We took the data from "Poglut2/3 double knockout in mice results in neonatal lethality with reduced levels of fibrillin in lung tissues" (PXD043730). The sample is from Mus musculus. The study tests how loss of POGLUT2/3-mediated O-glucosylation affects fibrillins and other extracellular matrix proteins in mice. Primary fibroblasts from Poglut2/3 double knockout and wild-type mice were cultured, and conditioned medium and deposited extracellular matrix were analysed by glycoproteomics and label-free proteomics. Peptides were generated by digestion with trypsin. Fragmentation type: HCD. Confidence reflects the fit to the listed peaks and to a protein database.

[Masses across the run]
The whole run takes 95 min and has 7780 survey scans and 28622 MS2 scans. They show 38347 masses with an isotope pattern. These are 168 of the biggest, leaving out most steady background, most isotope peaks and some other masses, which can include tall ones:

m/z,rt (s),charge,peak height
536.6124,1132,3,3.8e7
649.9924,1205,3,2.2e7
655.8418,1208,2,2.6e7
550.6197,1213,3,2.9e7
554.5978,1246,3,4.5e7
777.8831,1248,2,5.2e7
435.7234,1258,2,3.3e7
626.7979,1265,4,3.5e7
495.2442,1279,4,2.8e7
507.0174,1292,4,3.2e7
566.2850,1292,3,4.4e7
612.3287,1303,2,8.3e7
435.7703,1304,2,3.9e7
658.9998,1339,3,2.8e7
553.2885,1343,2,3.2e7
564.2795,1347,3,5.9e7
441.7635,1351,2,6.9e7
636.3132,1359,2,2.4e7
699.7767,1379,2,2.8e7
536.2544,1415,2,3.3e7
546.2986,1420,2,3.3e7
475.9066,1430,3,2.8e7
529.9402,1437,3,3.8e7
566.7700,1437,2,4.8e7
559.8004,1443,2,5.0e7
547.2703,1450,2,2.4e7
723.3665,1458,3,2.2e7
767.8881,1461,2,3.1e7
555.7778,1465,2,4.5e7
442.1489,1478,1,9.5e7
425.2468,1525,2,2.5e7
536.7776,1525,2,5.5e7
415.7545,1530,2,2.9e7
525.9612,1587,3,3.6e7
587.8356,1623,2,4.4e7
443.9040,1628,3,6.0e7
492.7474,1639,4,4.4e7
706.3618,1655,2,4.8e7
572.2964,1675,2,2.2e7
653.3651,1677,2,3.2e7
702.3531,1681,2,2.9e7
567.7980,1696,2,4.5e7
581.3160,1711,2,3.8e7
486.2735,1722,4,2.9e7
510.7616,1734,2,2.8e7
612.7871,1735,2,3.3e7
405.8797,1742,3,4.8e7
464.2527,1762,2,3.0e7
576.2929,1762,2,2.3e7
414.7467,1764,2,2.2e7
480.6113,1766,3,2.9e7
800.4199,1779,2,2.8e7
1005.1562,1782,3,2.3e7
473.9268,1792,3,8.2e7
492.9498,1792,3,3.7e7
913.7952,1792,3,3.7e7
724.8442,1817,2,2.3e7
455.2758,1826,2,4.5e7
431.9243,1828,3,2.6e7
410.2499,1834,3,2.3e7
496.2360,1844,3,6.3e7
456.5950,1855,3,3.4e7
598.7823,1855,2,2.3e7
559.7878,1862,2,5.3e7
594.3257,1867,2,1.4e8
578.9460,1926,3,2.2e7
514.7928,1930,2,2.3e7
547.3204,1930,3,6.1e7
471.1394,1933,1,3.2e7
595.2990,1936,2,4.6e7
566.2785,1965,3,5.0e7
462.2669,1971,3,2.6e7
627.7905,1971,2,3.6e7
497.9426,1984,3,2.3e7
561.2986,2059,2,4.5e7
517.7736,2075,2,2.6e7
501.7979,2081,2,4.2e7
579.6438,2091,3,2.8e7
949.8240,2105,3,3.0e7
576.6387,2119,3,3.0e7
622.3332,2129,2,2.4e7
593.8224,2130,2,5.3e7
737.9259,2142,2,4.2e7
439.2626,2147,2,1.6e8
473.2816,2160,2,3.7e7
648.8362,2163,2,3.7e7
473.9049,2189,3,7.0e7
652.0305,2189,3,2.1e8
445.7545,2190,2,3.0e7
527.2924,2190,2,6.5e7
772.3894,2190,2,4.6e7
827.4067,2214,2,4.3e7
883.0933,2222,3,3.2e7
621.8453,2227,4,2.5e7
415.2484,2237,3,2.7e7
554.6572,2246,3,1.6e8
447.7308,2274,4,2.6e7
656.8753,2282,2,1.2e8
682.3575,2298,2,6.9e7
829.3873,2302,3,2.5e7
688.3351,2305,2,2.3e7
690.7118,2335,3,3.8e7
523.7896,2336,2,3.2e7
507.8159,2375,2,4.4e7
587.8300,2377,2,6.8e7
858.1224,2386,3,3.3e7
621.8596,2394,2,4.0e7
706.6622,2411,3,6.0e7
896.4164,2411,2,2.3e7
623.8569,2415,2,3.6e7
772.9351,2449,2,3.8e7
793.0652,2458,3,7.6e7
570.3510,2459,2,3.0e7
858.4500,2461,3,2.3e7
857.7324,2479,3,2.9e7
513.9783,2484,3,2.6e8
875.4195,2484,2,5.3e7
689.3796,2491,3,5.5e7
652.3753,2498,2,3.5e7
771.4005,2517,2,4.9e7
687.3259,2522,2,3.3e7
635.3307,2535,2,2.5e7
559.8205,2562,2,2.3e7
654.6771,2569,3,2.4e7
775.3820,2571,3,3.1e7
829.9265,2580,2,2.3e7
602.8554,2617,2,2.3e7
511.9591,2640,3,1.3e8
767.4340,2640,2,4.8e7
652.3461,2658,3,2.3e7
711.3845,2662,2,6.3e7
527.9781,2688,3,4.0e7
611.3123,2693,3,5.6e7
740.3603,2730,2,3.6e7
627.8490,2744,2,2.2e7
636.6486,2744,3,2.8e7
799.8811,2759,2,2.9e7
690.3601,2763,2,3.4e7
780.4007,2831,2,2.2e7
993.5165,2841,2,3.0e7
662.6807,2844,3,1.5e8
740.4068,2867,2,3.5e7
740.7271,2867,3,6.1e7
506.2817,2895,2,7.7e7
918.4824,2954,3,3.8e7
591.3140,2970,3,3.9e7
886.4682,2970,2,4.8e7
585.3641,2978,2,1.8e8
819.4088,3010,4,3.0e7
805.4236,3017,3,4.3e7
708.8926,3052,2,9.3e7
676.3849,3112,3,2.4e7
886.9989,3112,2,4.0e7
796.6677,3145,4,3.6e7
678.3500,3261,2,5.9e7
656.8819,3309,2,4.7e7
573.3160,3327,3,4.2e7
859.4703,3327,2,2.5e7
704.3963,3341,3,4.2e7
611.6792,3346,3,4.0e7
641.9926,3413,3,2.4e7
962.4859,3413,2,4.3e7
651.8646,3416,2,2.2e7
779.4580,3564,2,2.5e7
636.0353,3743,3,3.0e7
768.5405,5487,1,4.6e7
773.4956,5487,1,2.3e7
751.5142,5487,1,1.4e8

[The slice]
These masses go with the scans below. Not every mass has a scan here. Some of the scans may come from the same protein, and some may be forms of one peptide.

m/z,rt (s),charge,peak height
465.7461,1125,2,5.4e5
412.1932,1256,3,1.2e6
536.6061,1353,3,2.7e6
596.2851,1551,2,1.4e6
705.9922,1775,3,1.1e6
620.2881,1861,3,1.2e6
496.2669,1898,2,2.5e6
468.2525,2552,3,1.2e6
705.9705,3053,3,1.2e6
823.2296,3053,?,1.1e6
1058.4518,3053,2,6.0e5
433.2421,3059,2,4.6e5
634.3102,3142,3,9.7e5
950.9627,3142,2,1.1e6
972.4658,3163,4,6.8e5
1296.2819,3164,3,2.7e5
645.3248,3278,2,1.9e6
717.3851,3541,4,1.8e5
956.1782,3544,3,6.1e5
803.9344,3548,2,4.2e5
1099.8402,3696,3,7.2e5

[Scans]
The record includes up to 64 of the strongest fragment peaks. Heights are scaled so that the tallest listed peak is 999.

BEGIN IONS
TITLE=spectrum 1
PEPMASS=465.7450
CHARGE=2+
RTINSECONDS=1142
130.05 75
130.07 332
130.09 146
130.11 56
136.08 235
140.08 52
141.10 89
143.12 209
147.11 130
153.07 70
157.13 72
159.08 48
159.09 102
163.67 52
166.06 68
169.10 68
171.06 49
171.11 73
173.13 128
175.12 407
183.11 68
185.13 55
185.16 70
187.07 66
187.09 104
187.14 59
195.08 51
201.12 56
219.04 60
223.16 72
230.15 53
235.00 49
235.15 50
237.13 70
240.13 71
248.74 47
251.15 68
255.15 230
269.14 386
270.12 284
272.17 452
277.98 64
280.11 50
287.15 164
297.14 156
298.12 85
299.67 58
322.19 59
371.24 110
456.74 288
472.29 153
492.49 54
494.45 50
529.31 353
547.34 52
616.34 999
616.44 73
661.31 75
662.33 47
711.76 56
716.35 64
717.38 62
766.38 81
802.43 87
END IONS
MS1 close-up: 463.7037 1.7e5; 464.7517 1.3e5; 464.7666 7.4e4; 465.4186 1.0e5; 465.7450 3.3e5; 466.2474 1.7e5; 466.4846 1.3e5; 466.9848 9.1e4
Candidate: QWSGTVPR
Confidence in the match: 99%
Protein: Sushi, von Willebrand factor type A, EGF and pentraxin domain-containing protein 1 (Svep1, A2AVA0)
Explained peaks:
| m/z | ion |
|---|---|
| 175.12 | y1 |
| 272.17 | y2 |
| 371.24 | y3 |
| 472.29 | y4 |
| 529.31 | y5 |
| 616.34 | y6 |
| 802.43 | y7 |
| 255.15 | y2-NH3 |
| 299.67 | y6-H2O++ |
| 297.14 | b2-H2O |
| 298.12 | b2-NH3 |
| 287.15 | a2 |
| 456.74 | parent-H2O++ |
| 159.08 | int. GT |
| 173.13 | int. TV-CO |
| 183.11 | int. TV-H2O |
| 201.12 | int. TV |
| 159.09 | W immonium |

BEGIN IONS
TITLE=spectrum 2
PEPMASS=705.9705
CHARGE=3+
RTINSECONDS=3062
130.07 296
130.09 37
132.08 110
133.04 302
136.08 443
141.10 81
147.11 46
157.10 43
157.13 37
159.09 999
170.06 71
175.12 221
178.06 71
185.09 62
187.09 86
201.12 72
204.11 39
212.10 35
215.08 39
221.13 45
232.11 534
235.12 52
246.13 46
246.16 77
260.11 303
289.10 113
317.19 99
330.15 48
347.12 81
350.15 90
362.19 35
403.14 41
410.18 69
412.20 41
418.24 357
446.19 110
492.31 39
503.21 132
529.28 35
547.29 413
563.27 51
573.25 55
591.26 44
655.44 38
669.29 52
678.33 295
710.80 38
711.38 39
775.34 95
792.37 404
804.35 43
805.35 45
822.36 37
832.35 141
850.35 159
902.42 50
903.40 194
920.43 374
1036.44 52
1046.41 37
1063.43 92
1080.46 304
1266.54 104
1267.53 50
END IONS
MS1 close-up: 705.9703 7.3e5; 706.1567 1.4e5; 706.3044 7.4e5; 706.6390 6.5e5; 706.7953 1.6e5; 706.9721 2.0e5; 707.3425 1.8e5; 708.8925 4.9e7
Candidate: C[Carbamidomethyl]VWGPSYWC[Carbamidomethyl]QNMETAAR
Confidence in the match: 99%
Protein: Prosaposin (Psap, Q61207)
Explained peaks:
| m/z | ion |
|---|---|
| 175.12 | y1 |
| 246.16 | y2 |
| 317.19 | y3 |
| 418.24 | y4 |
| 547.29 | y5 |
| 678.33 | y6 |
| 792.37 | y7 |
| 920.43 | y8 |
| 1080.46 | y9 |
| 1266.54 | y10 |
| 260.11 | b2 |
| 446.19 | b3 |
| 503.21 | b4 |
| 850.35 | b7 |
| 1036.44 | b8 |
| 529.28 | y5-H2O |
| 775.34 | y7-NH3 |
| 902.42 | y8-H2O |
| 903.40 | y8-NH3 |
| 1063.43 | y9-NH3 |
| 669.29 | b6-H2O |
| 832.35 | b7-H2O |
| 133.04 | a1 |
| 232.11 | a2 |
| 822.36 | a7 |
| 157.10 | int. PS-CO |
| 185.09 | int. PS |
| 289.10 | int. C[Carbamidomethyl]Q |
| 347.12 | int. WC[Carbamidomethyl] |
| 350.15 | int. YW |
| 403.14 | int. C[Carbamidomethyl]QN |
| 136.08 | Y immonium |
| 159.09 | W immonium |

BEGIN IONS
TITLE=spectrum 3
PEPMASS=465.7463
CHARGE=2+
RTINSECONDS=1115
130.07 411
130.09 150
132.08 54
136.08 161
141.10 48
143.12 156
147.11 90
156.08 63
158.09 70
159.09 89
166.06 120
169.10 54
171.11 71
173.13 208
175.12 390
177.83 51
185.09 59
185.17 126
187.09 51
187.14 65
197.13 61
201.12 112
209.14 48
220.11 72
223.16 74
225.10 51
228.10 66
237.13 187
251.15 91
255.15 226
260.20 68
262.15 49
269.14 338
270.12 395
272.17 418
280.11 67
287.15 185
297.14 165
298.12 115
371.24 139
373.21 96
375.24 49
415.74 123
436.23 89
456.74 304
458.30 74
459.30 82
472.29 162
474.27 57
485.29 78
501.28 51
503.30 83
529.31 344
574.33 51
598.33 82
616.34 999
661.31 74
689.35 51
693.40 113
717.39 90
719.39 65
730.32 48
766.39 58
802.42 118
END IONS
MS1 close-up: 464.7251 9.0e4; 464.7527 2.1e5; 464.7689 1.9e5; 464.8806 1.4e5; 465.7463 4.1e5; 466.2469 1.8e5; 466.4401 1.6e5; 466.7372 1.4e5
The same precursor as scan 1 and at about the same time. Shared peaks include scan 1's y1, y2, y3, y4, y5, y6 and y7.
Candidate: QWSGTVPR
Confidence in the match: 99%
Protein: Sushi, von Willebrand factor type A, EGF and pentraxin domain-containing protein 1 (Svep1, A2AVA0)
Explained peaks:
| m/z | ion |
|---|---|
| 175.12 | y1 |
| 272.17 | y2 |
| 371.24 | y3 |
| 472.29 | y4 |
| 529.31 | y5 |
| 616.34 | y6 |
| 802.42 | y7 |
| 158.09 | y1-NH3 |
| 255.15 | y2-NH3 |
| 598.33 | y6-H2O |
| 297.14 | b2-H2O |
| 298.12 | b2-NH3 |
| 287.15 | a2 |
| 456.74 | parent-H2O++ |
| 173.13 | int. TV-CO |
| 197.13 | int. VP |
| 201.12 | int. TV |
| 159.09 | W immonium |

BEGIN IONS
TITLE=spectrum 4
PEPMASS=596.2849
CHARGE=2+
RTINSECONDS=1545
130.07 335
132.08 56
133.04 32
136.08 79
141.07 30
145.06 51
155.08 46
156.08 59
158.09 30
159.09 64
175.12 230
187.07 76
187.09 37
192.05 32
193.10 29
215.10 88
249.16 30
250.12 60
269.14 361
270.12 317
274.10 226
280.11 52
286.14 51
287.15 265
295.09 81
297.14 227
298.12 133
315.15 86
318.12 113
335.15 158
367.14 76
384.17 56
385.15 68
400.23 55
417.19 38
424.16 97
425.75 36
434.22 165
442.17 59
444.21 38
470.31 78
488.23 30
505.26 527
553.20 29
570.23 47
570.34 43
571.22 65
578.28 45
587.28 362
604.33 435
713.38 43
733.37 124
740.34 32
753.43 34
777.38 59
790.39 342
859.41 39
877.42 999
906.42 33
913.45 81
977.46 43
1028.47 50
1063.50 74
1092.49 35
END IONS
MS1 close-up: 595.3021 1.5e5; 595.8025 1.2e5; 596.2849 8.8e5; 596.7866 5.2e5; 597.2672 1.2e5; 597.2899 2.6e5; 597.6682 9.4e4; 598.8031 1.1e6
Candidate: QWSGEVAVC[Carbamidomethyl]R
Confidence in the match: 99%
Protein: Sushi, von Willebrand factor type A, EGF and pentraxin domain-containing protein 1 (Svep1, A2AVA0)
Explained peaks:
| m/z | ion |
|---|---|
| 175.12 | y1 |
| 335.15 | y2 |
| 434.22 | y3 |
| 505.26 | y4 |
| 604.33 | y5 |
| 733.37 | y6 |
| 790.39 | y7 |
| 877.42 | y8 |
| 1063.50 | y9 |
| 315.15 | b2 |
| 158.09 | y1-NH3 |
| 318.12 | y2-NH3 |
| 417.19 | y3-NH3 |
| 488.23 | y4-NH3 |
| 859.41 | y8-H2O |
| 297.14 | b2-H2O |
| 298.12 | b2-NH3 |
| 384.17 | b3-H2O |
| 385.15 | b3-NH3 |
| 442.17 | b4-NH3 |
| 570.23 | b5-H2O |
| 571.22 | b5-NH3 |
| 740.34 | b7-H2O |
| 287.15 | a2 |
| 587.28 | parent-H2O++ |
| 145.06 | int. SG |
| 187.07 | int. GE |
| 274.10 | int. SGE |
| 286.14 | int. GEV |
| 133.04 | C(cam) immonium |
| 159.09 | W immonium |

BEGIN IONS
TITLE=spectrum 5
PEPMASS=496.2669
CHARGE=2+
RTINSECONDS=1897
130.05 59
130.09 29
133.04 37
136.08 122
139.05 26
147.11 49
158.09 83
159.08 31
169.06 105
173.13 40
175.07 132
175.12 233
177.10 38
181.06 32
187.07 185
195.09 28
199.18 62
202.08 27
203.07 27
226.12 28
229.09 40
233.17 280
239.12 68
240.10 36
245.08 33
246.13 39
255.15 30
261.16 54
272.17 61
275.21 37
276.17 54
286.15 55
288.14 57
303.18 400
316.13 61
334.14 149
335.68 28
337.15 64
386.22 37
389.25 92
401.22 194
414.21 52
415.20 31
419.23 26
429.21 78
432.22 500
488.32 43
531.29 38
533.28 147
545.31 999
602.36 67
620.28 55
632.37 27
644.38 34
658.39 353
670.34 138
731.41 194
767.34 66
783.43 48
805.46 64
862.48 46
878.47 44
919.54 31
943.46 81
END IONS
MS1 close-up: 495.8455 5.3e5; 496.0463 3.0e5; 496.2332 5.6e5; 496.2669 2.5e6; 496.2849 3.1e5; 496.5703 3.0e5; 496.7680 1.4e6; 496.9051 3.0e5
Candidate: EGFILEGAR
Confidence in the match: 99%
Protein: Sushi, von Willebrand factor type A, EGF and pentraxin domain-containing protein 1 (Svep1, A2AVA0)
Explained peaks:
| m/z | ion |
|---|---|
| 175.12 | y1 |
| 303.18 | y3 |
| 432.22 | y4 |
| 545.31 | y5 |
| 658.39 | y6 |
| 805.46 | y7 |
| 862.48 | y8 |
| 187.07 | b2 |
| 334.14 | b3 |
| 158.09 | y1-NH3 |
| 286.15 | y3-NH3 |
| 414.21 | y4-H2O |
| 415.20 | y4-NH3 |
| 169.06 | b2-H2O |
| 316.13 | b3-H2O |
| 429.21 | b4-H2O |
| 159.08 | a2 |
| 233.17 | int. FI-CO |
| 261.16 | int. FI |
Probable co-eluting peptide: DSNNLC[Carbamidomethyl]LHFNPR/3 at m/z 496.24, with b2 203.07, y2 272.17, y3 386.22, y4 533.28, y5 670.34, y6 783.43, y7 943.46

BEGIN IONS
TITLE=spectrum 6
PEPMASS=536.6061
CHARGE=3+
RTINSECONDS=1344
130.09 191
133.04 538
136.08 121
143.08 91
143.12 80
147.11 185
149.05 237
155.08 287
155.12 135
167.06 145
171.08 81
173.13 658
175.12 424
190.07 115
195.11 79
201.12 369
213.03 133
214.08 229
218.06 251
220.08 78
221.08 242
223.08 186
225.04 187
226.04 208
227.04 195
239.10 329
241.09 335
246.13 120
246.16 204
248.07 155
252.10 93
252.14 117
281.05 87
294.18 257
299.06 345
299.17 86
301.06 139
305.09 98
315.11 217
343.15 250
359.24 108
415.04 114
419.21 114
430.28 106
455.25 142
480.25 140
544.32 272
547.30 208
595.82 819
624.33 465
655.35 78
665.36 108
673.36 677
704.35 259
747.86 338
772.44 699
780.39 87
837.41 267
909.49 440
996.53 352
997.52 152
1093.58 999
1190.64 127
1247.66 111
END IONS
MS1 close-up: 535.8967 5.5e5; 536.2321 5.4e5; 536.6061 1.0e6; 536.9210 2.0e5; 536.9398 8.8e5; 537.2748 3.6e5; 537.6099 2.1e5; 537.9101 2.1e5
Candidate: ISC[Carbamidomethyl]GPPSHVENAIAR
Confidence in the match: 99%
Protein: Sushi, von Willebrand factor type A, EGF and pentraxin domain-containing protein 1 (Svep1, A2AVA0)
Explained peaks:
| m/z | ion |
|---|---|
| 175.12 | y1 |
| 246.16 | y2 |
| 359.24 | y3 |
| 430.28 | y4 |
| 544.32 | y5 |
| 673.36 | y6 |
| 772.44 | y7 |
| 909.49 | y8 |
| 455.25 | y8++ |
| 996.53 | y9 |
| 1093.58 | y10 |
| 547.30 | y10++ |
| 1190.64 | y11 |
| 595.82 | y11++ |
| 1247.66 | y12 |
| 624.33 | y12++ |
| 704.35 | y13++ |
| 747.86 | y14++ |
| 201.12 | b2 |
| 655.35 | y6-H2O |
| 343.15 | b3-H2O |
| 173.13 | a2 |
| 155.08 | int. GP |
| 190.07 | int. C[Carbamidomethyl]G-CO |
| 195.11 | int. PP |
| 218.06 | int. C[Carbamidomethyl]G |
| 220.08 | int. SC[Carbamidomethyl]-CO |
| 248.07 | int. SC[Carbamidomethyl] |
| 252.14 | int. GPP |
| 299.17 | int. NAI |
| 305.09 | int. SC[Carbamidomethyl]G |
| 315.11 | int. C[Carbamidomethyl]GP |
| 419.21 | int. PPSH |
| 133.04 | C(cam) immonium |

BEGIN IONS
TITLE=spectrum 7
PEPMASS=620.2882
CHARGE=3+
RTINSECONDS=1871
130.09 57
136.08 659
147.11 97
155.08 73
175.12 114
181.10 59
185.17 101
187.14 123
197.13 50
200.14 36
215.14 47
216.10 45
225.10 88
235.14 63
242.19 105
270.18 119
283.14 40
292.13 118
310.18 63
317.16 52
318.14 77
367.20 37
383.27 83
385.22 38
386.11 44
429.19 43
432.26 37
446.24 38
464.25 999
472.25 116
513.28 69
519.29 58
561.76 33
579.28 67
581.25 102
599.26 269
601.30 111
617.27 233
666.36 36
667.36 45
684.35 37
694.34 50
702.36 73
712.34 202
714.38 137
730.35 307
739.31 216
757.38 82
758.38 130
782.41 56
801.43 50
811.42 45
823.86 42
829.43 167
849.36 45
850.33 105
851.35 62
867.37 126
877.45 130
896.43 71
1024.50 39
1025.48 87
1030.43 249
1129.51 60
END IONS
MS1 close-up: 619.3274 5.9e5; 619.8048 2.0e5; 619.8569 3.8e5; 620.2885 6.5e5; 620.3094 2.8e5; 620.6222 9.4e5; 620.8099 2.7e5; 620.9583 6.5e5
Candidate: HSFGSTIVYQC[Carbamidomethyl]DPGYK
Confidence in the match: 99%
Protein: Sushi, von Willebrand factor type A, EGF and pentraxin domain-containing protein 1 (Svep1, A2AVA0)
Explained peaks:
| m/z | ion |
|---|---|
| 147.11 | y1 |
| 310.18 | y2 |
| 367.20 | y3 |
| 464.25 | y4 |
| 579.28 | y5 |
| 739.31 | y6 |
| 867.37 | y7 |
| 1030.43 | y8 |
| 1129.51 | y9 |
| 225.10 | b2 |
| 429.19 | b4 |
| 617.27 | b6 |
| 730.35 | b7 |
| 829.43 | b8 |
| 130.09 | y1-NH3 |
| 446.24 | y4-H2O |
| 849.36 | y7-H2O |
| 599.26 | b6-H2O |
| 712.34 | b7-H2O |
| 811.42 | b8-H2O |
| 702.36 | a7 |
| 801.43 | a8 |
| 155.08 | int. PG |
| 187.14 | int. TI-CO |
| 197.13 | int. TI-H2O |
| 215.14 | int. TI |
| 292.13 | int. YQ |
| 318.14 | int. PGY |
| 136.08 | Y immonium |

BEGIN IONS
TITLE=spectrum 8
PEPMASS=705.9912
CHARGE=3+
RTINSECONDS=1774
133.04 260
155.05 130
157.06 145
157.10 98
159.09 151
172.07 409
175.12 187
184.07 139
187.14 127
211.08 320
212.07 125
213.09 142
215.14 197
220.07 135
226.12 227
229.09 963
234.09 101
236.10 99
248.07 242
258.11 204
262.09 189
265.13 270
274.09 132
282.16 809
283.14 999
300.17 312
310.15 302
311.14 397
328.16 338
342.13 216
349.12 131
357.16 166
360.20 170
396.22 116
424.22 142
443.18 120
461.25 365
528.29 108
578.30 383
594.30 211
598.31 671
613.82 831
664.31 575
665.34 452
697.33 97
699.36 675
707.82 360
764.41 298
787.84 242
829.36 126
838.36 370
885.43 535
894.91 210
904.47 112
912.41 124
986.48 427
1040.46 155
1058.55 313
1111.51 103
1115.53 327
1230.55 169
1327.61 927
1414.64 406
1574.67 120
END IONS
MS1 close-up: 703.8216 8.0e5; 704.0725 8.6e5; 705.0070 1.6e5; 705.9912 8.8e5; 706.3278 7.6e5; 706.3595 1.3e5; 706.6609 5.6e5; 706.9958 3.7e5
Candidate: GNGVITC[Carbamidomethyl]SPDETWTHTNAR
Confidence in the match: 99%
Protein: Sushi, von Willebrand factor type A, EGF and pentraxin domain-containing protein 1 (Svep1, A2AVA0)
Explained peaks:
| m/z | ion |
|---|---|
| 175.12 | y1 |
| 360.20 | y3 |
| 461.25 | y4 |
| 598.31 | y5 |
| 699.36 | y6 |
| 885.43 | y7 |
| 986.48 | y8 |
| 1115.53 | y9 |
| 1230.55 | y10 |
| 1327.61 | y11 |
| 664.31 | y11++ |
| 1414.64 | y12 |
| 707.82 | y12++ |
| 1574.67 | y13 |
| 787.84 | y13++ |
| 838.36 | y14++ |
| 894.91 | y15++ |
| 172.07 | b2 |
| 229.09 | b3 |
| 328.16 | b4 |
| 829.36 | y14-H2O++ |
| 155.05 | b2-NH3 |
| 211.08 | b3-H2O |
| 212.07 | b3-NH3 |
| 310.15 | b4-H2O |
| 311.14 | b4-NH3 |
| 424.22 | b5-NH3 |
| 300.17 | a4 |
| 157.10 | int. GV |
| 187.14 | int. IT-CO |
| 213.09 | int. PD |
| 215.14 | int. IT |
| 220.07 | int. C[Carbamidomethyl]S-CO |
| 234.09 | int. TC[Carbamidomethyl]-CO |
| 248.07 | int. C[Carbamidomethyl]S |
| 262.09 | int. TC[Carbamidomethyl] |
| 342.13 | int. PDE |
| 349.12 | int. TC[Carbamidomethyl]S |
| 443.18 | int. PDET |
| 133.04 | C(cam) immonium |
| 159.09 | W immonium |

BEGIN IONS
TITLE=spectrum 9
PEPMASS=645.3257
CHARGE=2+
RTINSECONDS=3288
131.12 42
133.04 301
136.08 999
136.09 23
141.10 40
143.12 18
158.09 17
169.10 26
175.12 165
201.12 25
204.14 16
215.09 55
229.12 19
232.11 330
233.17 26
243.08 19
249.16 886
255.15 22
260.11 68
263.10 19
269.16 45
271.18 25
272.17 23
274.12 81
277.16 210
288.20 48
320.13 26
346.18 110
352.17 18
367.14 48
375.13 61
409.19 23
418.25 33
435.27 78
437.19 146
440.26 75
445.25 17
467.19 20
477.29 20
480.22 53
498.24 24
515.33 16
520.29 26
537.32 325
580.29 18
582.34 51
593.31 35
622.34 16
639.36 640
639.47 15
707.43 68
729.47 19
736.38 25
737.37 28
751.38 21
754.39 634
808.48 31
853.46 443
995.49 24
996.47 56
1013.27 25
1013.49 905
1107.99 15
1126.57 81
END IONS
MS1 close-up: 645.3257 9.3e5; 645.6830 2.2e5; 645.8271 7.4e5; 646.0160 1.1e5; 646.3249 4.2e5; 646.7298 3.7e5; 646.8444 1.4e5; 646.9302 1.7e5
Candidate: YLC[Carbamidomethyl]VDGFFLR
Confidence in the match: 99%
Protein: Sushi, von Willebrand factor type A, EGF and pentraxin domain-containing protein 1 (Svep1, A2AVA0)
Explained peaks:
| m/z | ion |
|---|---|
| 175.12 | y1 |
| 288.20 | y2 |
| 435.27 | y3 |
| 582.34 | y4 |
| 639.36 | y5 |
| 754.39 | y6 |
| 853.46 | y7 |
| 1013.49 | y8 |
| 1126.57 | y9 |
| 277.16 | b2 |
| 437.19 | b3 |
| 158.09 | y1-NH3 |
| 271.18 | y2-NH3 |
| 418.25 | y3-NH3 |
| 622.34 | y5-NH3 |
| 736.38 | y6-H2O |
| 737.37 | y6-NH3 |
| 995.49 | y8-H2O |
| 996.47 | y8-NH3 |
| 498.24 | y8-H2O++ |
| 249.16 | a2 |
| 409.19 | a3 |
| 232.11 | int. C[Carbamidomethyl]V-CO |
| 260.11 | int. C[Carbamidomethyl]V |
| 274.12 | int. LC[Carbamidomethyl] |
| 320.13 | int. DGF |
| 352.17 | int. GFF |
| 375.13 | int. C[Carbamidomethyl]VD |
| 467.19 | int. DGFF |
| 133.04 | C(cam) immonium |
| 136.08 | Y immonium |

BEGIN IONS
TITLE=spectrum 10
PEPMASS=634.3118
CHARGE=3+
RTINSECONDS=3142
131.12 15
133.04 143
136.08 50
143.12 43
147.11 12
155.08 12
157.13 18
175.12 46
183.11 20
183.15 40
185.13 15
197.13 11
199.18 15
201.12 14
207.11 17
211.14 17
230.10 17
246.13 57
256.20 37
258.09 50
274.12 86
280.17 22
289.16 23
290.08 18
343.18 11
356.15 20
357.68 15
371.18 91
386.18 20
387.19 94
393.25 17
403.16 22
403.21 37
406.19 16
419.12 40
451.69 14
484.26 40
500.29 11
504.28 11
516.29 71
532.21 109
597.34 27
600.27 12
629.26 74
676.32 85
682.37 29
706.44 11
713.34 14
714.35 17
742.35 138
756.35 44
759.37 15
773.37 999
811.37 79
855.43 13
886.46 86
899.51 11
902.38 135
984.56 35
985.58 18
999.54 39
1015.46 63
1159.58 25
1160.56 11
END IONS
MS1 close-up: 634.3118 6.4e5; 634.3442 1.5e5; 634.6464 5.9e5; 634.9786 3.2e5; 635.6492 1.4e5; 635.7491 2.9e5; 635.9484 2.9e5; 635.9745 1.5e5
Candidate: LC[Carbamidomethyl]EEPIC[Carbamidomethyl]ILPC[Carbamidomethyl]LNGGR
Confidence in the match: 99%
Protein: Sushi, von Willebrand factor type A, EGF and pentraxin domain-containing protein 1 (Svep1, A2AVA0)
Explained peaks:
| m/z | ion |
|---|---|
| 175.12 | y1 |
| 289.16 | y3 |
| 403.21 | y4 |
| 516.29 | y5 |
| 676.32 | y6 |
| 773.37 | y7 |
| 387.19 | y7++ |
| 886.46 | y8 |
| 999.54 | y9 |
| 1159.58 | y10 |
| 274.12 | b2 |
| 403.16 | b3 |
| 532.21 | b4 |
| 629.26 | b5 |
| 742.35 | b6 |
| 902.38 | b7 |
| 1015.46 | b8 |
| 386.18 | y4-NH3 |
| 756.35 | y7-NH3 |
| 246.13 | a2 |
| 183.15 | int. PI-CO |
| 211.14 | int. PI |
| 230.10 | int. PC[Carbamidomethyl]-CO |
| 258.09 | int. PC[Carbamidomethyl] |
| 290.08 | int. C[Carbamidomethyl]E |
| 356.15 | int. EEP |
| 371.18 | int. PIC[Carbamidomethyl] |
| 419.12 | int. C[Carbamidomethyl]EE |
| 484.26 | int. PIC[Carbamidomethyl]I |
| 500.29 | int. IC[Carbamidomethyl]IL |
| 597.34 | int. PIC[Carbamidomethyl]IL |
| 133.04 | C(cam) immonium |

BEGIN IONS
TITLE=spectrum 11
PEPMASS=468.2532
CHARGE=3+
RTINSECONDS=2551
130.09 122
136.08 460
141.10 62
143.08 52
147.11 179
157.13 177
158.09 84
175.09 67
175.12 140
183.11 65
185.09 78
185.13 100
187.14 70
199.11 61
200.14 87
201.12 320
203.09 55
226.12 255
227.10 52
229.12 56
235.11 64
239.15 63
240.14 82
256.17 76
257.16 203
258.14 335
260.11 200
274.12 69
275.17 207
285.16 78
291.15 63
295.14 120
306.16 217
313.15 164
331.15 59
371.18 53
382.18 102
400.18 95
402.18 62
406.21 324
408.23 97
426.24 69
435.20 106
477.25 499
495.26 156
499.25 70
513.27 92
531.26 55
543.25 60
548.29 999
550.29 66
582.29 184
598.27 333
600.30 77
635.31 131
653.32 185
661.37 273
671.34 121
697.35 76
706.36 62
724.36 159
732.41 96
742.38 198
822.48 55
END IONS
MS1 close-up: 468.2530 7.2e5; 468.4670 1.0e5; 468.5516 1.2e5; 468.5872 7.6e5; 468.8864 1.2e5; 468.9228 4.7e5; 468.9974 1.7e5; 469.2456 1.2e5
Candidate: SPQSLSAAIAAMQK
Confidence in the match: 99%
Protein: Matrix metalloproteinase-14 (Mmp14, P53690)
Explained peaks:
| m/z | ion |
|---|---|
| 147.11 | y1 |
| 275.17 | y2 |
| 406.21 | y3 |
| 477.25 | y4 |
| 548.29 | y5 |
| 661.37 | y6 |
| 732.41 | y7 |
| 185.09 | b2 |
| 313.15 | b3 |
| 400.18 | b4 |
| 513.27 | b5 |
| 600.30 | b6 |
| 671.34 | b7 |
| 742.38 | b8 |
| 130.09 | y1-NH3 |
| 257.16 | y2-H2O |
| 258.14 | y2-NH3 |
| 531.26 | y5-NH3 |
| 295.14 | b3-H2O |
| 382.18 | b4-H2O |
| 495.26 | b5-H2O |
| 582.29 | b6-H2O |
| 653.32 | b7-H2O |
| 724.36 | b8-H2O |
| 285.16 | a3 |
| 143.08 | int. AA |
| 157.13 | int. AI-CO |
| 175.09 | int. AM-CO |
| 183.11 | int. SL-H2O |
| 185.13 | int. AI |
| 201.12 | int. SL |
| 203.09 | int. AM |
| 226.12 | int. PQ |
| 256.17 | int. AAI |
| 260.11 | int. MQ |
| 274.12 | int. AAM |
| 331.15 | int. AMQ |
| 402.18 | int. AAMQ |
| 426.24 | int. PQSL |

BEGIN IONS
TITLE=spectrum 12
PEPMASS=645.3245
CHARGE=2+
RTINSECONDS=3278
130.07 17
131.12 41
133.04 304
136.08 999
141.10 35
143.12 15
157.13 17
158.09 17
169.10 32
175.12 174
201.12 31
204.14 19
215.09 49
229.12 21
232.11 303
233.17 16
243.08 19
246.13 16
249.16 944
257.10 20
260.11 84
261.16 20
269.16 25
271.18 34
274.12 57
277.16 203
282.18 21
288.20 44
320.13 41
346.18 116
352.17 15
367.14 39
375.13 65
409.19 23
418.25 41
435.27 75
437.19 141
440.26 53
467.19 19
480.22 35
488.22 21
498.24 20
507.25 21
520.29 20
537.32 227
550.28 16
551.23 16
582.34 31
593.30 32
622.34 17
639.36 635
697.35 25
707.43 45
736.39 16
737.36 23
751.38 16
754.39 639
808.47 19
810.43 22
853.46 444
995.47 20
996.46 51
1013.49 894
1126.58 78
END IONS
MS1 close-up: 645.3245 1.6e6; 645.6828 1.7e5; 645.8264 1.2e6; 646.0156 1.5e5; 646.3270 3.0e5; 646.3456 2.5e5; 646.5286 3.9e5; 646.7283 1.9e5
Same precursor as scan 9 and at about the same time. Shared peaks include that scan's y2, y3, y4, y5, y6, y7, y8 and y9.
Candidate: YLC[Carbamidomethyl]VDGFFLR
Confidence in the match: 99%
Protein: Sushi, von Willebrand factor type A, EGF and pentraxin domain-containing protein 1 (Svep1, A2AVA0)
Explained peaks:
| m/z | ion |
|---|---|
| 175.12 | y1 |
| 288.20 | y2 |
| 435.27 | y3 |
| 582.34 | y4 |
| 639.36 | y5 |
| 754.39 | y6 |
| 853.46 | y7 |
| 1013.49 | y8 |
| 507.25 | y8++ |
| 1126.58 | y9 |
| 277.16 | b2 |
| 437.19 | b3 |
| 158.09 | y1-NH3 |
| 271.18 | y2-NH3 |
| 418.25 | y3-NH3 |
| 622.34 | y5-NH3 |
| 736.39 | y6-H2O |
| 737.36 | y6-NH3 |
| 995.47 | y8-H2O |
| 996.46 | y8-NH3 |
| 498.24 | y8-H2O++ |
| 249.16 | a2 |
| 409.19 | a3 |
| 232.11 | int. C[Carbamidomethyl]V-CO |
| 233.17 | int. FL-CO |
| 246.13 | int. LC[Carbamidomethyl]-CO |
| 260.11 | int. C[Carbamidomethyl]V |
| 261.16 | int. FL |
| 274.12 | int. LC[Carbamidomethyl] |
| 320.13 | int. DGF |
| 352.17 | int. GFF |
| 375.13 | int. C[Carbamidomethyl]VD |
| 467.19 | int. DGFF |
| 488.22 | int. LC[Carbamidomethyl]VD |
| 133.04 | C(cam) immonium |
| 136.08 | Y immonium |

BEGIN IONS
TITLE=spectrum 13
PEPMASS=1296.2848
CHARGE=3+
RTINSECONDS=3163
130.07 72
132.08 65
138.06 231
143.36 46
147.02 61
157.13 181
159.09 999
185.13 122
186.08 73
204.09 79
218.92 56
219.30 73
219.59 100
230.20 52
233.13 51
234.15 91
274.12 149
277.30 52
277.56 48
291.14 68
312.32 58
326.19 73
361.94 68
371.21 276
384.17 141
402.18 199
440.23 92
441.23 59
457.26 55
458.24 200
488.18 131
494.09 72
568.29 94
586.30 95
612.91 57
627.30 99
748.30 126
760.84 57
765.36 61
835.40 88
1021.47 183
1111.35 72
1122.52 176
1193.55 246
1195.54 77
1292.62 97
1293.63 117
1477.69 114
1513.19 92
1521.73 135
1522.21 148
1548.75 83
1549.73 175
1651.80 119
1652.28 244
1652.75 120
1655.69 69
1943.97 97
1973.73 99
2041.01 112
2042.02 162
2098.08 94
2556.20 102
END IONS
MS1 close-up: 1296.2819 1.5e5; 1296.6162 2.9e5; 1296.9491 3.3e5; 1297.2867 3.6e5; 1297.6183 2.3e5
Candidate: AIWSQPYPTC[Carbamidomethyl]EPLSC[Carbamidomethyl]GPPPTVANAVATGEAHTYESK
Confidence in the match: 90%
Protein: Sushi, von Willebrand factor type A, EGF and pentraxin domain-containing protein 1 (Svep1, A2AVA0)
Explained peaks:
| m/z | ion |
|---|---|
| 234.15 | y2 |
| 627.30 | y5 |
| 835.40 | y7 |
| 1021.47 | y9 |
| 1122.52 | y10 |
| 1193.55 | y11 |
| 1292.62 | y12 |
| 1477.69 | y14 |
| 1548.75 | y15 |
| 185.13 | b2 |
| 371.21 | b3 |
| 458.24 | b4 |
| 586.30 | b5 |
| 440.23 | b4-H2O |
| 568.29 | b5-H2O |
| 157.13 | a2 |
| 274.12 | int. WS |
| 384.17 | int. WSQ-H2O |
| 402.18 | int. WSQ |
| 488.18 | int. PTC[Carbamidomethyl]E |
| 748.30 | int. PYPTC[Carbamidomethyl]E |
| 159.09 | W immonium |
| 1293.63 | y12 13C |

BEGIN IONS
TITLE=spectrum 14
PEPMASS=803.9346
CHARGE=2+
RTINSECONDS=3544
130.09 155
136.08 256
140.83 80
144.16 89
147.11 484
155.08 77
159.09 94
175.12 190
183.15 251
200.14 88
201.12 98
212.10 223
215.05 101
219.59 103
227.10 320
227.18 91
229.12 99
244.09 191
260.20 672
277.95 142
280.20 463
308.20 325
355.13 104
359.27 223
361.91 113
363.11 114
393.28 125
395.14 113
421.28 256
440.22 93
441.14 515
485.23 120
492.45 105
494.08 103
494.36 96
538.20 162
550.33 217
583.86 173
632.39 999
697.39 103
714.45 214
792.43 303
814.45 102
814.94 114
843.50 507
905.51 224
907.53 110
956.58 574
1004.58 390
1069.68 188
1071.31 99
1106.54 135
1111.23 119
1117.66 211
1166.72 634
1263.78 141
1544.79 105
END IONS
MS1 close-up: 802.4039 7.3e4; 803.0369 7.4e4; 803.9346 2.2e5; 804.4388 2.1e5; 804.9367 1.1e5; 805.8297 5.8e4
Candidate: C[Pyro-carbamidomethyl]AEPPLLENQLVLK
Confidence in the match: 75%
Protein: Sushi, von Willebrand factor type A, EGF and pentraxin domain-containing protein 1 (Svep1, A2AVA0), if the peptide is right
Explained peaks:
| m/z | ion |
|---|---|
| 147.11 | y1 |
| 260.20 | y2 |
| 359.27 | y3 |
| 714.45 | y6 |
| 843.50 | y7 |
| 956.58 | y8 |
| 1069.68 | y9 |
| 1166.72 | y10 |
| 583.86 | y10++ |
| 1263.78 | y11 |
| 632.39 | y11++ |
| 215.05 | b2 |
| 441.14 | b4 |
| 538.20 | b5 |
| 130.09 | y1-NH3 |
| 227.10 | int. EP |
| 227.18 | int. LL |
| 244.09 | int. EN |
| 308.20 | int. PPL |
| 421.28 | int. PPLL |
| 550.33 | int. PPLLE |

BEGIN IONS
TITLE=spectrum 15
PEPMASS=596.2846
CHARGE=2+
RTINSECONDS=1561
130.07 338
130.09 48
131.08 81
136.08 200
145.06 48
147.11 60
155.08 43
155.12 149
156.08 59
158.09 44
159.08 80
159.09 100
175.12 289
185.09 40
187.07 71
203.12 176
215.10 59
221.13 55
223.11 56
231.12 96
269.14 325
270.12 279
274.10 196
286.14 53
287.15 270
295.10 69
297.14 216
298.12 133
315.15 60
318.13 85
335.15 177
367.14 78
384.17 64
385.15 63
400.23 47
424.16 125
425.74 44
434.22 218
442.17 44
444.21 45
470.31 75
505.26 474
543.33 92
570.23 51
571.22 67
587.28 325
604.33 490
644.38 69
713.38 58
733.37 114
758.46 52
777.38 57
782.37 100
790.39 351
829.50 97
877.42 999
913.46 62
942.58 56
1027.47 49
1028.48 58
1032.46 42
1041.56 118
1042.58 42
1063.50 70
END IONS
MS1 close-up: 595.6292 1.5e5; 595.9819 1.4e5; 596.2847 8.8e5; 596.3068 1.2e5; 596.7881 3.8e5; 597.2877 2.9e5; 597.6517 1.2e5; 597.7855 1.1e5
The same precursor as scan 4 and at about the same time. Shared peaks include that scan's y2, y3, y4, y5, y6, y7, y8 and y9.
Candidate: QWSGEVAVC[Carbamidomethyl]R
Confidence in the match: 99%
Protein: Sushi, von Willebrand factor type A, EGF and pentraxin domain-containing protein 1 (Svep1, A2AVA0)
Explained peaks:
| m/z | ion |
|---|---|
| 175.12 | y1 |
| 335.15 | y2 |
| 434.22 | y3 |
| 505.26 | y4 |
| 604.33 | y5 |
| 733.37 | y6 |
| 790.39 | y7 |
| 877.42 | y8 |
| 1063.50 | y9 |
| 315.15 | b2 |
| 158.09 | y1-NH3 |
| 318.13 | y2-NH3 |
| 297.14 | b2-H2O |
| 298.12 | b2-NH3 |
| 384.17 | b3-H2O |
| 385.15 | b3-NH3 |
| 442.17 | b4-NH3 |
| 570.23 | b5-H2O |
| 571.22 | b5-NH3 |
| 287.15 | a2 |
| 587.28 | parent-H2O++ |
| 145.06 | int. SG |
| 159.08 | int. GE-CO |
| 187.07 | int. GE |
| 274.10 | int. SGE |
| 286.14 | int. GEV |
| 159.09 | W immonium |

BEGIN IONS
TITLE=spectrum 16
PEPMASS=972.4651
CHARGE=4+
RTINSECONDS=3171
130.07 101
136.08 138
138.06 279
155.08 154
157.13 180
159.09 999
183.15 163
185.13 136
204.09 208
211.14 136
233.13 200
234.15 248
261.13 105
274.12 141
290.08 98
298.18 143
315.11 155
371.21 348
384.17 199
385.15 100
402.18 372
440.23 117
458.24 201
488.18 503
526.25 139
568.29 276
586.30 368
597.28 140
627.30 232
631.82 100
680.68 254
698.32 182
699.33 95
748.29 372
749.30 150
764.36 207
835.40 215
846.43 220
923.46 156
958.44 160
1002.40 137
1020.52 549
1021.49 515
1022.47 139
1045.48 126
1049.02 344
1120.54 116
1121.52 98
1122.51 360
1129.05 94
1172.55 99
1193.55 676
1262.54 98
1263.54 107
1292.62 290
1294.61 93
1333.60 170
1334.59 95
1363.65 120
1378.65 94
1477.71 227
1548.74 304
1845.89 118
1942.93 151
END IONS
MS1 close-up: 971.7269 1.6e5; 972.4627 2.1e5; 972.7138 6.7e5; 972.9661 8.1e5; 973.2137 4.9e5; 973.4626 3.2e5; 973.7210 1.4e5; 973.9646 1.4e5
Same neutral mass as scan 13, at another charge and at about the same time. Shared peaks include that scan's y2, y5, y7, y10, y11, y12, y14 and y15.
Candidate: AIWSQPYPTC[Carbamidomethyl]EPLSC[Carbamidomethyl]GPPPTVANAVATGEAHTYESK
Confidence in the match: 99%
Protein: Sushi, von Willebrand factor type A, EGF and pentraxin domain-containing protein 1 (Svep1, A2AVA0)
Explained peaks:
| m/z | ion |
|---|---|
| 234.15 | y2 |
| 526.25 | y4 |
| 627.30 | y5 |
| 764.36 | y6 |
| 835.40 | y7 |
| 1122.51 | y10 |
| 1193.55 | y11 |
| 597.28 | y11++ |
| 1292.62 | y12 |
| 1363.65 | y13 |
| 1477.71 | y14 |
| 1548.74 | y15 |
| 1845.89 | y18 |
| 923.46 | y18++ |
| 1942.93 | y19 |
| 1020.52 | y20++ |
| 680.68 | y20+++ |
| 1049.02 | y21++ |
| 1129.05 | y22++ |
| 1172.55 | y23++ |
| 185.13 | b2 |
| 371.21 | b3 |
| 458.24 | b4 |
| 586.30 | b5 |
| 846.43 | b7 |
| 1333.60 | b11 |
| 1120.54 | y22-NH3++ |
| 440.23 | b4-H2O |
| 568.29 | b5-H2O |
| 157.13 | a2 |
| 155.08 | int. GP |
| 183.15 | int. PL-CO |
| 211.14 | int. PL |
| 233.13 | int. PY-CO |
| 261.13 | int. PY |
| 274.12 | int. WS |
| 290.08 | int. C[Carbamidomethyl]E |
| 298.18 | int. PLS |
| 315.11 | int. C[Carbamidomethyl]GP |
| 384.17 | int. WSQ-H2O |
| 402.18 | int. WSQ |
| 488.18 | int. PTC[Carbamidomethyl]E |
| 698.32 | int. PTC[Carbamidomethyl]EPL |
| 136.08 | Y immonium |
| 159.09 | W immonium |

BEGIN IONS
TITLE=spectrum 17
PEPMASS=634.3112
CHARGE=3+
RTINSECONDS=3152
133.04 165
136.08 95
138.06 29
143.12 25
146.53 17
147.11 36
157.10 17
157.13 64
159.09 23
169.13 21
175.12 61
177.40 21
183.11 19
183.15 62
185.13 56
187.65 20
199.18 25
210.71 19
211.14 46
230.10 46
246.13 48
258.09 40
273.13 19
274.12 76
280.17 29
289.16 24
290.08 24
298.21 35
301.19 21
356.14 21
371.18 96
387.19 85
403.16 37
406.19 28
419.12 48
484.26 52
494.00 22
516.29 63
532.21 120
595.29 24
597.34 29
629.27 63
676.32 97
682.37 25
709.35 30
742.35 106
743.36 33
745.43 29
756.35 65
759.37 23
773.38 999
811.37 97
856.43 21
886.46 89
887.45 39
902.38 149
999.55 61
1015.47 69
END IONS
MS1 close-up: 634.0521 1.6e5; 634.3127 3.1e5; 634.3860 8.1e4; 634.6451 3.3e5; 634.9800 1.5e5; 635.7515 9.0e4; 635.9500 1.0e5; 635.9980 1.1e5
Same precursor as scan 10 and at about the same time. Shared peaks include scan 10's y1, y3, y5, y6, y7, y7++, y8 and y9.
Candidate: LC[Carbamidomethyl]EEPIC[Carbamidomethyl]ILPC[Carbamidomethyl]LNGGR
Confidence in the match: 99%
Protein: Sushi, von Willebrand factor type A, EGF and pentraxin domain-containing protein 1 (Svep1, A2AVA0)
Explained peaks:
| m/z | ion |
|---|---|
| 175.12 | y1 |
| 289.16 | y3 |
| 516.29 | y5 |
| 676.32 | y6 |
| 773.38 | y7 |
| 387.19 | y7++ |
| 886.46 | y8 |
| 999.55 | y9 |
| 274.12 | b2 |
| 403.16 | b3 |
| 532.21 | b4 |
| 629.27 | b5 |
| 742.35 | b6 |
| 902.38 | b7 |
| 1015.47 | b8 |
| 756.35 | y7-NH3 |
| 246.13 | a2 |
| 183.15 | int. PI-CO |
| 211.14 | int. PI |
| 230.10 | int. PC[Carbamidomethyl]-CO |
| 258.09 | int. PC[Carbamidomethyl] |
| 290.08 | int. C[Carbamidomethyl]E |
| 356.14 | int. EEP |
| 371.18 | int. PIC[Carbamidomethyl] |
| 419.12 | int. C[Carbamidomethyl]EE |
| 484.26 | int. PIC[Carbamidomethyl]I |
| 597.34 | int. PIC[Carbamidomethyl]IL |
| 133.04 | C(cam) immonium |

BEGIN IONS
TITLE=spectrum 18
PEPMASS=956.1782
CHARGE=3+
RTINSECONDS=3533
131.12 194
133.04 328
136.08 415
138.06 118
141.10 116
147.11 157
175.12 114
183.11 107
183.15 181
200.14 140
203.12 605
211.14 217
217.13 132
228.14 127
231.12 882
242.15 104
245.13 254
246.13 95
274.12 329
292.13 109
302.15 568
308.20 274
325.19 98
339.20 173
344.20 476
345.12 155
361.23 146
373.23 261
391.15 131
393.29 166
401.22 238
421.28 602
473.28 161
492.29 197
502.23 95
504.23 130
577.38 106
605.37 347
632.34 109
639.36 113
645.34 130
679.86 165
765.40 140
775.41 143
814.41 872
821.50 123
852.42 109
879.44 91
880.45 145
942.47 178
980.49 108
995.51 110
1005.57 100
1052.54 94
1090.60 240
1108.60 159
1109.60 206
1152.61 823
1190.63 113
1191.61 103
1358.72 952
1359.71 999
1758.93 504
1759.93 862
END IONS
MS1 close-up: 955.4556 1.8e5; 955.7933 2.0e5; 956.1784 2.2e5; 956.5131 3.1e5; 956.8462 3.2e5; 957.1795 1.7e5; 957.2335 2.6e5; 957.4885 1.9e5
Candidate: MVLC[Carbamidomethyl]PSPPLIPFGVPASSGALHFGSTVK
Confidence in the match: 90%
Protein: Sushi, von Willebrand factor type A, EGF and pentraxin domain-containing protein 1 (Svep1, A2AVA0)
Explained peaks:
| m/z | ion |
|---|---|
| 147.11 | y1 |
| 775.41 | y7 |
| 1190.63 | y12 |
| 1358.72 | y14 |
| 679.86 | y14++ |
| 1758.93 | y18 |
| 231.12 | b2 |
| 344.20 | b3 |
| 504.23 | b4 |
| 995.51 | b9 |
| 1108.60 | b10 |
| 1359.71 | y27-NH3++ |
| 1090.60 | b10-H2O |
| 203.12 | a2 |
| 242.15 | int. GAL |
| 274.12 | int. FGS-H2O |
| 292.13 | int. FGS |
| 302.15 | int. PFG |
| 308.20 | int. PPL |
| 325.19 | int. GVPA |
| 345.12 | int. C[Carbamidomethyl]PS |
| 401.22 | int. PFGV |
| 421.28 | int. PPLI |
| 492.29 | int. PSPPL |
| 605.37 | int. PSPPLI |
| 133.04 | C(cam) immonium |
| 1759.93 | y18 13C |

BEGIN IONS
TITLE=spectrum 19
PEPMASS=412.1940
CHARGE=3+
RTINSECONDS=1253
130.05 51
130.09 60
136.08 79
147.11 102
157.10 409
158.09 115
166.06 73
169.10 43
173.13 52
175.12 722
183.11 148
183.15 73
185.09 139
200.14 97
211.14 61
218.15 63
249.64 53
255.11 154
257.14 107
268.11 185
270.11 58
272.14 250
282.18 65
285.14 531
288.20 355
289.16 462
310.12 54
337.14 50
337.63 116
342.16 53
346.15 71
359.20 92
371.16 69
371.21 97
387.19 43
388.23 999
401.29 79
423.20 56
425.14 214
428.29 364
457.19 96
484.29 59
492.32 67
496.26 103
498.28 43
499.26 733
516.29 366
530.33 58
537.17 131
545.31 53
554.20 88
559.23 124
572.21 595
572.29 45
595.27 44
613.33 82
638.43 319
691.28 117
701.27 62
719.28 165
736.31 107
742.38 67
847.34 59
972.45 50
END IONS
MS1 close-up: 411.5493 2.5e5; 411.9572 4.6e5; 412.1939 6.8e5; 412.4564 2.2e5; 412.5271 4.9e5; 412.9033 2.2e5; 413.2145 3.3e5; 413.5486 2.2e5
Candidate: FHGDDFQVNR
Confidence in the match: 99%
Protein: Sushi, von Willebrand factor type A, EGF and pentraxin domain-containing protein 1 (Svep1, A2AVA0)
Explained peaks:
| m/z | ion |
|---|---|
| 175.12 | y1 |
| 289.16 | y2 |
| 388.23 | y3 |
| 516.29 | y4 |
| 285.14 | b2 |
| 342.16 | b3 |
| 457.19 | b4 |
| 572.21 | b5 |
| 719.28 | b6 |
| 847.34 | b7 |
| 158.09 | y1-NH3 |
| 272.14 | y2-NH3 |
| 371.21 | y3-NH3 |
| 498.28 | y4-H2O |
| 499.26 | y4-NH3 |
| 554.20 | b5-H2O |
| 701.27 | b6-H2O |
| 257.14 | a2 |
| 691.28 | a6 |
| 310.12 | int. HGD |
| 425.14 | int. HGDD |

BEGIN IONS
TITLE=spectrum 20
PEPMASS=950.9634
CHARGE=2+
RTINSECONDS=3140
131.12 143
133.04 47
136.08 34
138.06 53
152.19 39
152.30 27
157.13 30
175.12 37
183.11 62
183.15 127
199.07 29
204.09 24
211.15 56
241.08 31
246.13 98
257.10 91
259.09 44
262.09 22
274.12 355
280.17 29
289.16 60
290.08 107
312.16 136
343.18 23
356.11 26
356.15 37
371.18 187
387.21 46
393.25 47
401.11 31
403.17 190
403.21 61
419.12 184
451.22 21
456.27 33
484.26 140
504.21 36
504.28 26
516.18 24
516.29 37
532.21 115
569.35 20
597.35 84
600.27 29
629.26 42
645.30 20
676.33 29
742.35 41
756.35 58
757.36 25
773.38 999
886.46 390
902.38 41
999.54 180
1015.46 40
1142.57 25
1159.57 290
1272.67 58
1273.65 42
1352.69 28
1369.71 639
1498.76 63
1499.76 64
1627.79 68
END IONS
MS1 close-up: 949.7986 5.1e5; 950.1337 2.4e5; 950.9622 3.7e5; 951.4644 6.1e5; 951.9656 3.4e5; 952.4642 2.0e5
Same neutral mass as scan 17, in a different charge state and at about the same time. Shared peaks include scan 17's b8, y1, y3, y5, y6, y7, y8 and y9.
Candidate: LC[Carbamidomethyl]EEPIC[Carbamidomethyl]ILPC[Carbamidomethyl]LNGGR
Confidence in the match: 99%
Protein: Sushi, von Willebrand factor type A, EGF and pentraxin domain-containing protein 1 (Svep1, A2AVA0)
Explained peaks:
| m/z | ion |
|---|---|
| 175.12 | y1 |
| 289.16 | y3 |
| 403.21 | y4 |
| 516.29 | y5 |
| 676.33 | y6 |
| 773.38 | y7 |
| 886.46 | y8 |
| 999.54 | y9 |
| 1159.57 | y10 |
| 1369.71 | y12 |
| 1498.76 | y13 |
| 1627.79 | y14 |
| 274.12 | b2 |
| 403.17 | b3 |
| 532.21 | b4 |
| 629.26 | b5 |
| 742.35 | b6 |
| 902.38 | b7 |
| 1015.46 | b8 |
| 756.35 | y7-NH3 |
| 1352.69 | y12-NH3 |
| 246.13 | a2 |
| 504.21 | a4 |
| 183.15 | int. PI-CO |
| 211.15 | int. PI |
| 241.08 | int. EE-H2O |
| 259.09 | int. EE |
| 262.09 | int. C[Carbamidomethyl]E-CO |
| 290.08 | int. C[Carbamidomethyl]E |
| 356.15 | int. EEP |
| 371.18 | int. PIC[Carbamidomethyl] |
| 387.21 | int. IC[Carbamidomethyl]I |
| 401.11 | int. C[Carbamidomethyl]EE-H2O |
| 419.12 | int. C[Carbamidomethyl]EE |
| 484.26 | int. PIC[Carbamidomethyl]I |
| 516.18 | int. C[Carbamidomethyl]EEP |
| 597.35 | int. PIC[Carbamidomethyl]IL |
| 133.04 | C(cam) immonium |
| 1499.76 | y13 13C |

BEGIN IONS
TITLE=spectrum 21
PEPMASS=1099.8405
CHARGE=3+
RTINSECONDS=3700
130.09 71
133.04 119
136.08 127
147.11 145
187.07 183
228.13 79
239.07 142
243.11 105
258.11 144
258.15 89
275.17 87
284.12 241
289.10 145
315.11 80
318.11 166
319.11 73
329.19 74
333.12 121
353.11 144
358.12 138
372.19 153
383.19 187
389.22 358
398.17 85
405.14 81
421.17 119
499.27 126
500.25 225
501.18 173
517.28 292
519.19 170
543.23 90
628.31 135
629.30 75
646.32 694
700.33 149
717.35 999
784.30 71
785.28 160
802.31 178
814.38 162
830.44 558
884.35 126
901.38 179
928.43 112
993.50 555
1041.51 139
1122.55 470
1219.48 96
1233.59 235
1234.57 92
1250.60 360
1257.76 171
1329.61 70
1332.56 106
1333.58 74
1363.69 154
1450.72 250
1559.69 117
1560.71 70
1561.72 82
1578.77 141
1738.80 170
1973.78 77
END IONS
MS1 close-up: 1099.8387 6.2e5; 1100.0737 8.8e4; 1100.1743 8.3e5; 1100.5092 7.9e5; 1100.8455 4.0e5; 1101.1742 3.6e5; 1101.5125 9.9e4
Candidate: GEMSNPGEVC[Carbamidomethyl]SALNLC[Carbamidomethyl]QSLQEYLAEQNQK
Confidence in the match: 99%
Protein: Prosaposin (Psap, Q61207)
Explained peaks:
| m/z | ion |
|---|---|
| 147.11 | y1 |
| 275.17 | y2 |
| 389.22 | y3 |
| 517.28 | y4 |
| 646.32 | y5 |
| 717.35 | y6 |
| 830.44 | y7 |
| 993.50 | y8 |
| 1122.55 | y9 |
| 1250.60 | y10 |
| 1363.69 | y11 |
| 1450.72 | y12 |
| 1578.77 | y13 |
| 1738.80 | y14 |
| 187.07 | b2 |
| 318.11 | b3 |
| 405.14 | b4 |
| 519.19 | b5 |
| 802.31 | b8 |
| 901.38 | b9 |
| 1219.48 | b12 |
| 1332.56 | b13 |
| 1559.69 | b15 |
| 130.09 | y1-NH3 |
| 258.15 | y2-NH3 |
| 372.19 | y3-NH3 |
| 499.27 | y4-H2O |
| 500.25 | y4-NH3 |
| 628.31 | y5-H2O |
| 629.30 | y5-NH3 |
| 700.33 | y6-NH3 |
| 1233.59 | y10-NH3 |
| 501.18 | b5-H2O |
| 784.30 | b8-H2O |
| 785.28 | b8-NH3 |
| 884.35 | b9-NH3 |
| 228.13 | int. LN |
| 243.11 | int. QN |
| 258.11 | int. QE |
| 284.12 | int. PGE |
| 289.10 | int. C[Carbamidomethyl]Q |
| 315.11 | int. MSN-H2O |
| 319.11 | int. C[Carbamidomethyl]SA |
| 333.12 | int. MSN |
| 383.19 | int. PGEV |
| 421.17 | int. QEY |
| 543.23 | int. PGEVC[Carbamidomethyl] |
| 133.04 | C(cam) immonium |
| 136.08 | Y immonium |

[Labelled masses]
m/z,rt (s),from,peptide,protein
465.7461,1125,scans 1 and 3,QWSGTVPR,Svep1
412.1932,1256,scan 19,FHGDDFQVNR,Svep1
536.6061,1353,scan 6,ISC[Carbamidomethyl]GPPSHVENAIAR,Svep1
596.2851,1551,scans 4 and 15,QWSGEVAVC[Carbamidomethyl]R,Svep1
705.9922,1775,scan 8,GNGVITC[Carbamidomethyl]SPDETWTHTNAR,Svep1
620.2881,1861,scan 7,HSFGSTIVYQC[Carbamidomethyl]DPGYK,Svep1
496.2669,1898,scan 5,EGFILEGAR,Svep1
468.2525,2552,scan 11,SPQSLSAAIAAMQK,Mmp14
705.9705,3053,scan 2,C[Carbamidomethyl]VWGPSYWC[Carbamidomethyl]QNMETAAR,Psap
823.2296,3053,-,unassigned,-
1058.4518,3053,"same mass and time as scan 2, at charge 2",C[Carbamidomethyl]VWGPSYWC[Carbamidomethyl]QNMETAAR,Psap
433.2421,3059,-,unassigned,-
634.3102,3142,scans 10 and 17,LC[Carbamidomethyl]EEPIC[Carbamidomethyl]ILPC[Carbamidomethyl]LNGGR,Svep1
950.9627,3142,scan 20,LC[Carbamidomethyl]EEPIC[Carbamidomethyl]ILPC[Carbamidomethyl]LNGGR,Svep1
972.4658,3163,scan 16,AIWSQPYPTC[Carbamidomethyl]EPLSC[Carbamidomethyl]GPPPTVANAVATGEAHTYESK,Svep1
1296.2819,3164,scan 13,AIWSQPYPTC[Carbamidomethyl]EPLSC[Carbamidomethyl]GPPPTVANAVATGEAHTYESK,Svep1
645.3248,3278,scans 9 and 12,YLC[Carbamidomethyl]VDGFFLR,Svep1
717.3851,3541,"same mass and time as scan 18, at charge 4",MVLC[Carbamidomethyl]PSPPLIPFGVPASSGALHFGSTVK,Svep1
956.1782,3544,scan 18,MVLC[Carbamidomethyl]PSPPLIPFGVPASSGALHFGSTVK,Svep1
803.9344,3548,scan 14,C[Pyro-carbamidomethyl]AEPPLLENQLVLK (uncertain),"Svep1, if the peptide is right"
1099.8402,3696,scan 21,GEMSNPGEVC[Carbamidomethyl]SALNLC[Carbamidomethyl]QSLQEYLAEQNQK,Psap

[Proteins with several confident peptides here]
- Scans 1, 3, 4, 5, 6, 7, 8, 9, 10, 12, 13, 15, 16, 17, 18, 19 and 20: 11 peptides of Sushi, von Willebrand factor type A, EGF and pentraxin domain-containing protein 1 (Svep1, A2AVA0). These scans cover residues 2377-2414, 2759-2766, 2858-2866, 3104-3139, 3188-3197, 3253-3268, 3282-3291, 3388-3406, 3410-3424 and 3494-3509 of its 3567 residues. Scan 14 may belong here too.
- Scans 2 and 21: 2 peptides of Prosaposin (Psap, Q61207). These scans cover residues 123-151 and 528-544 of its 557 residues.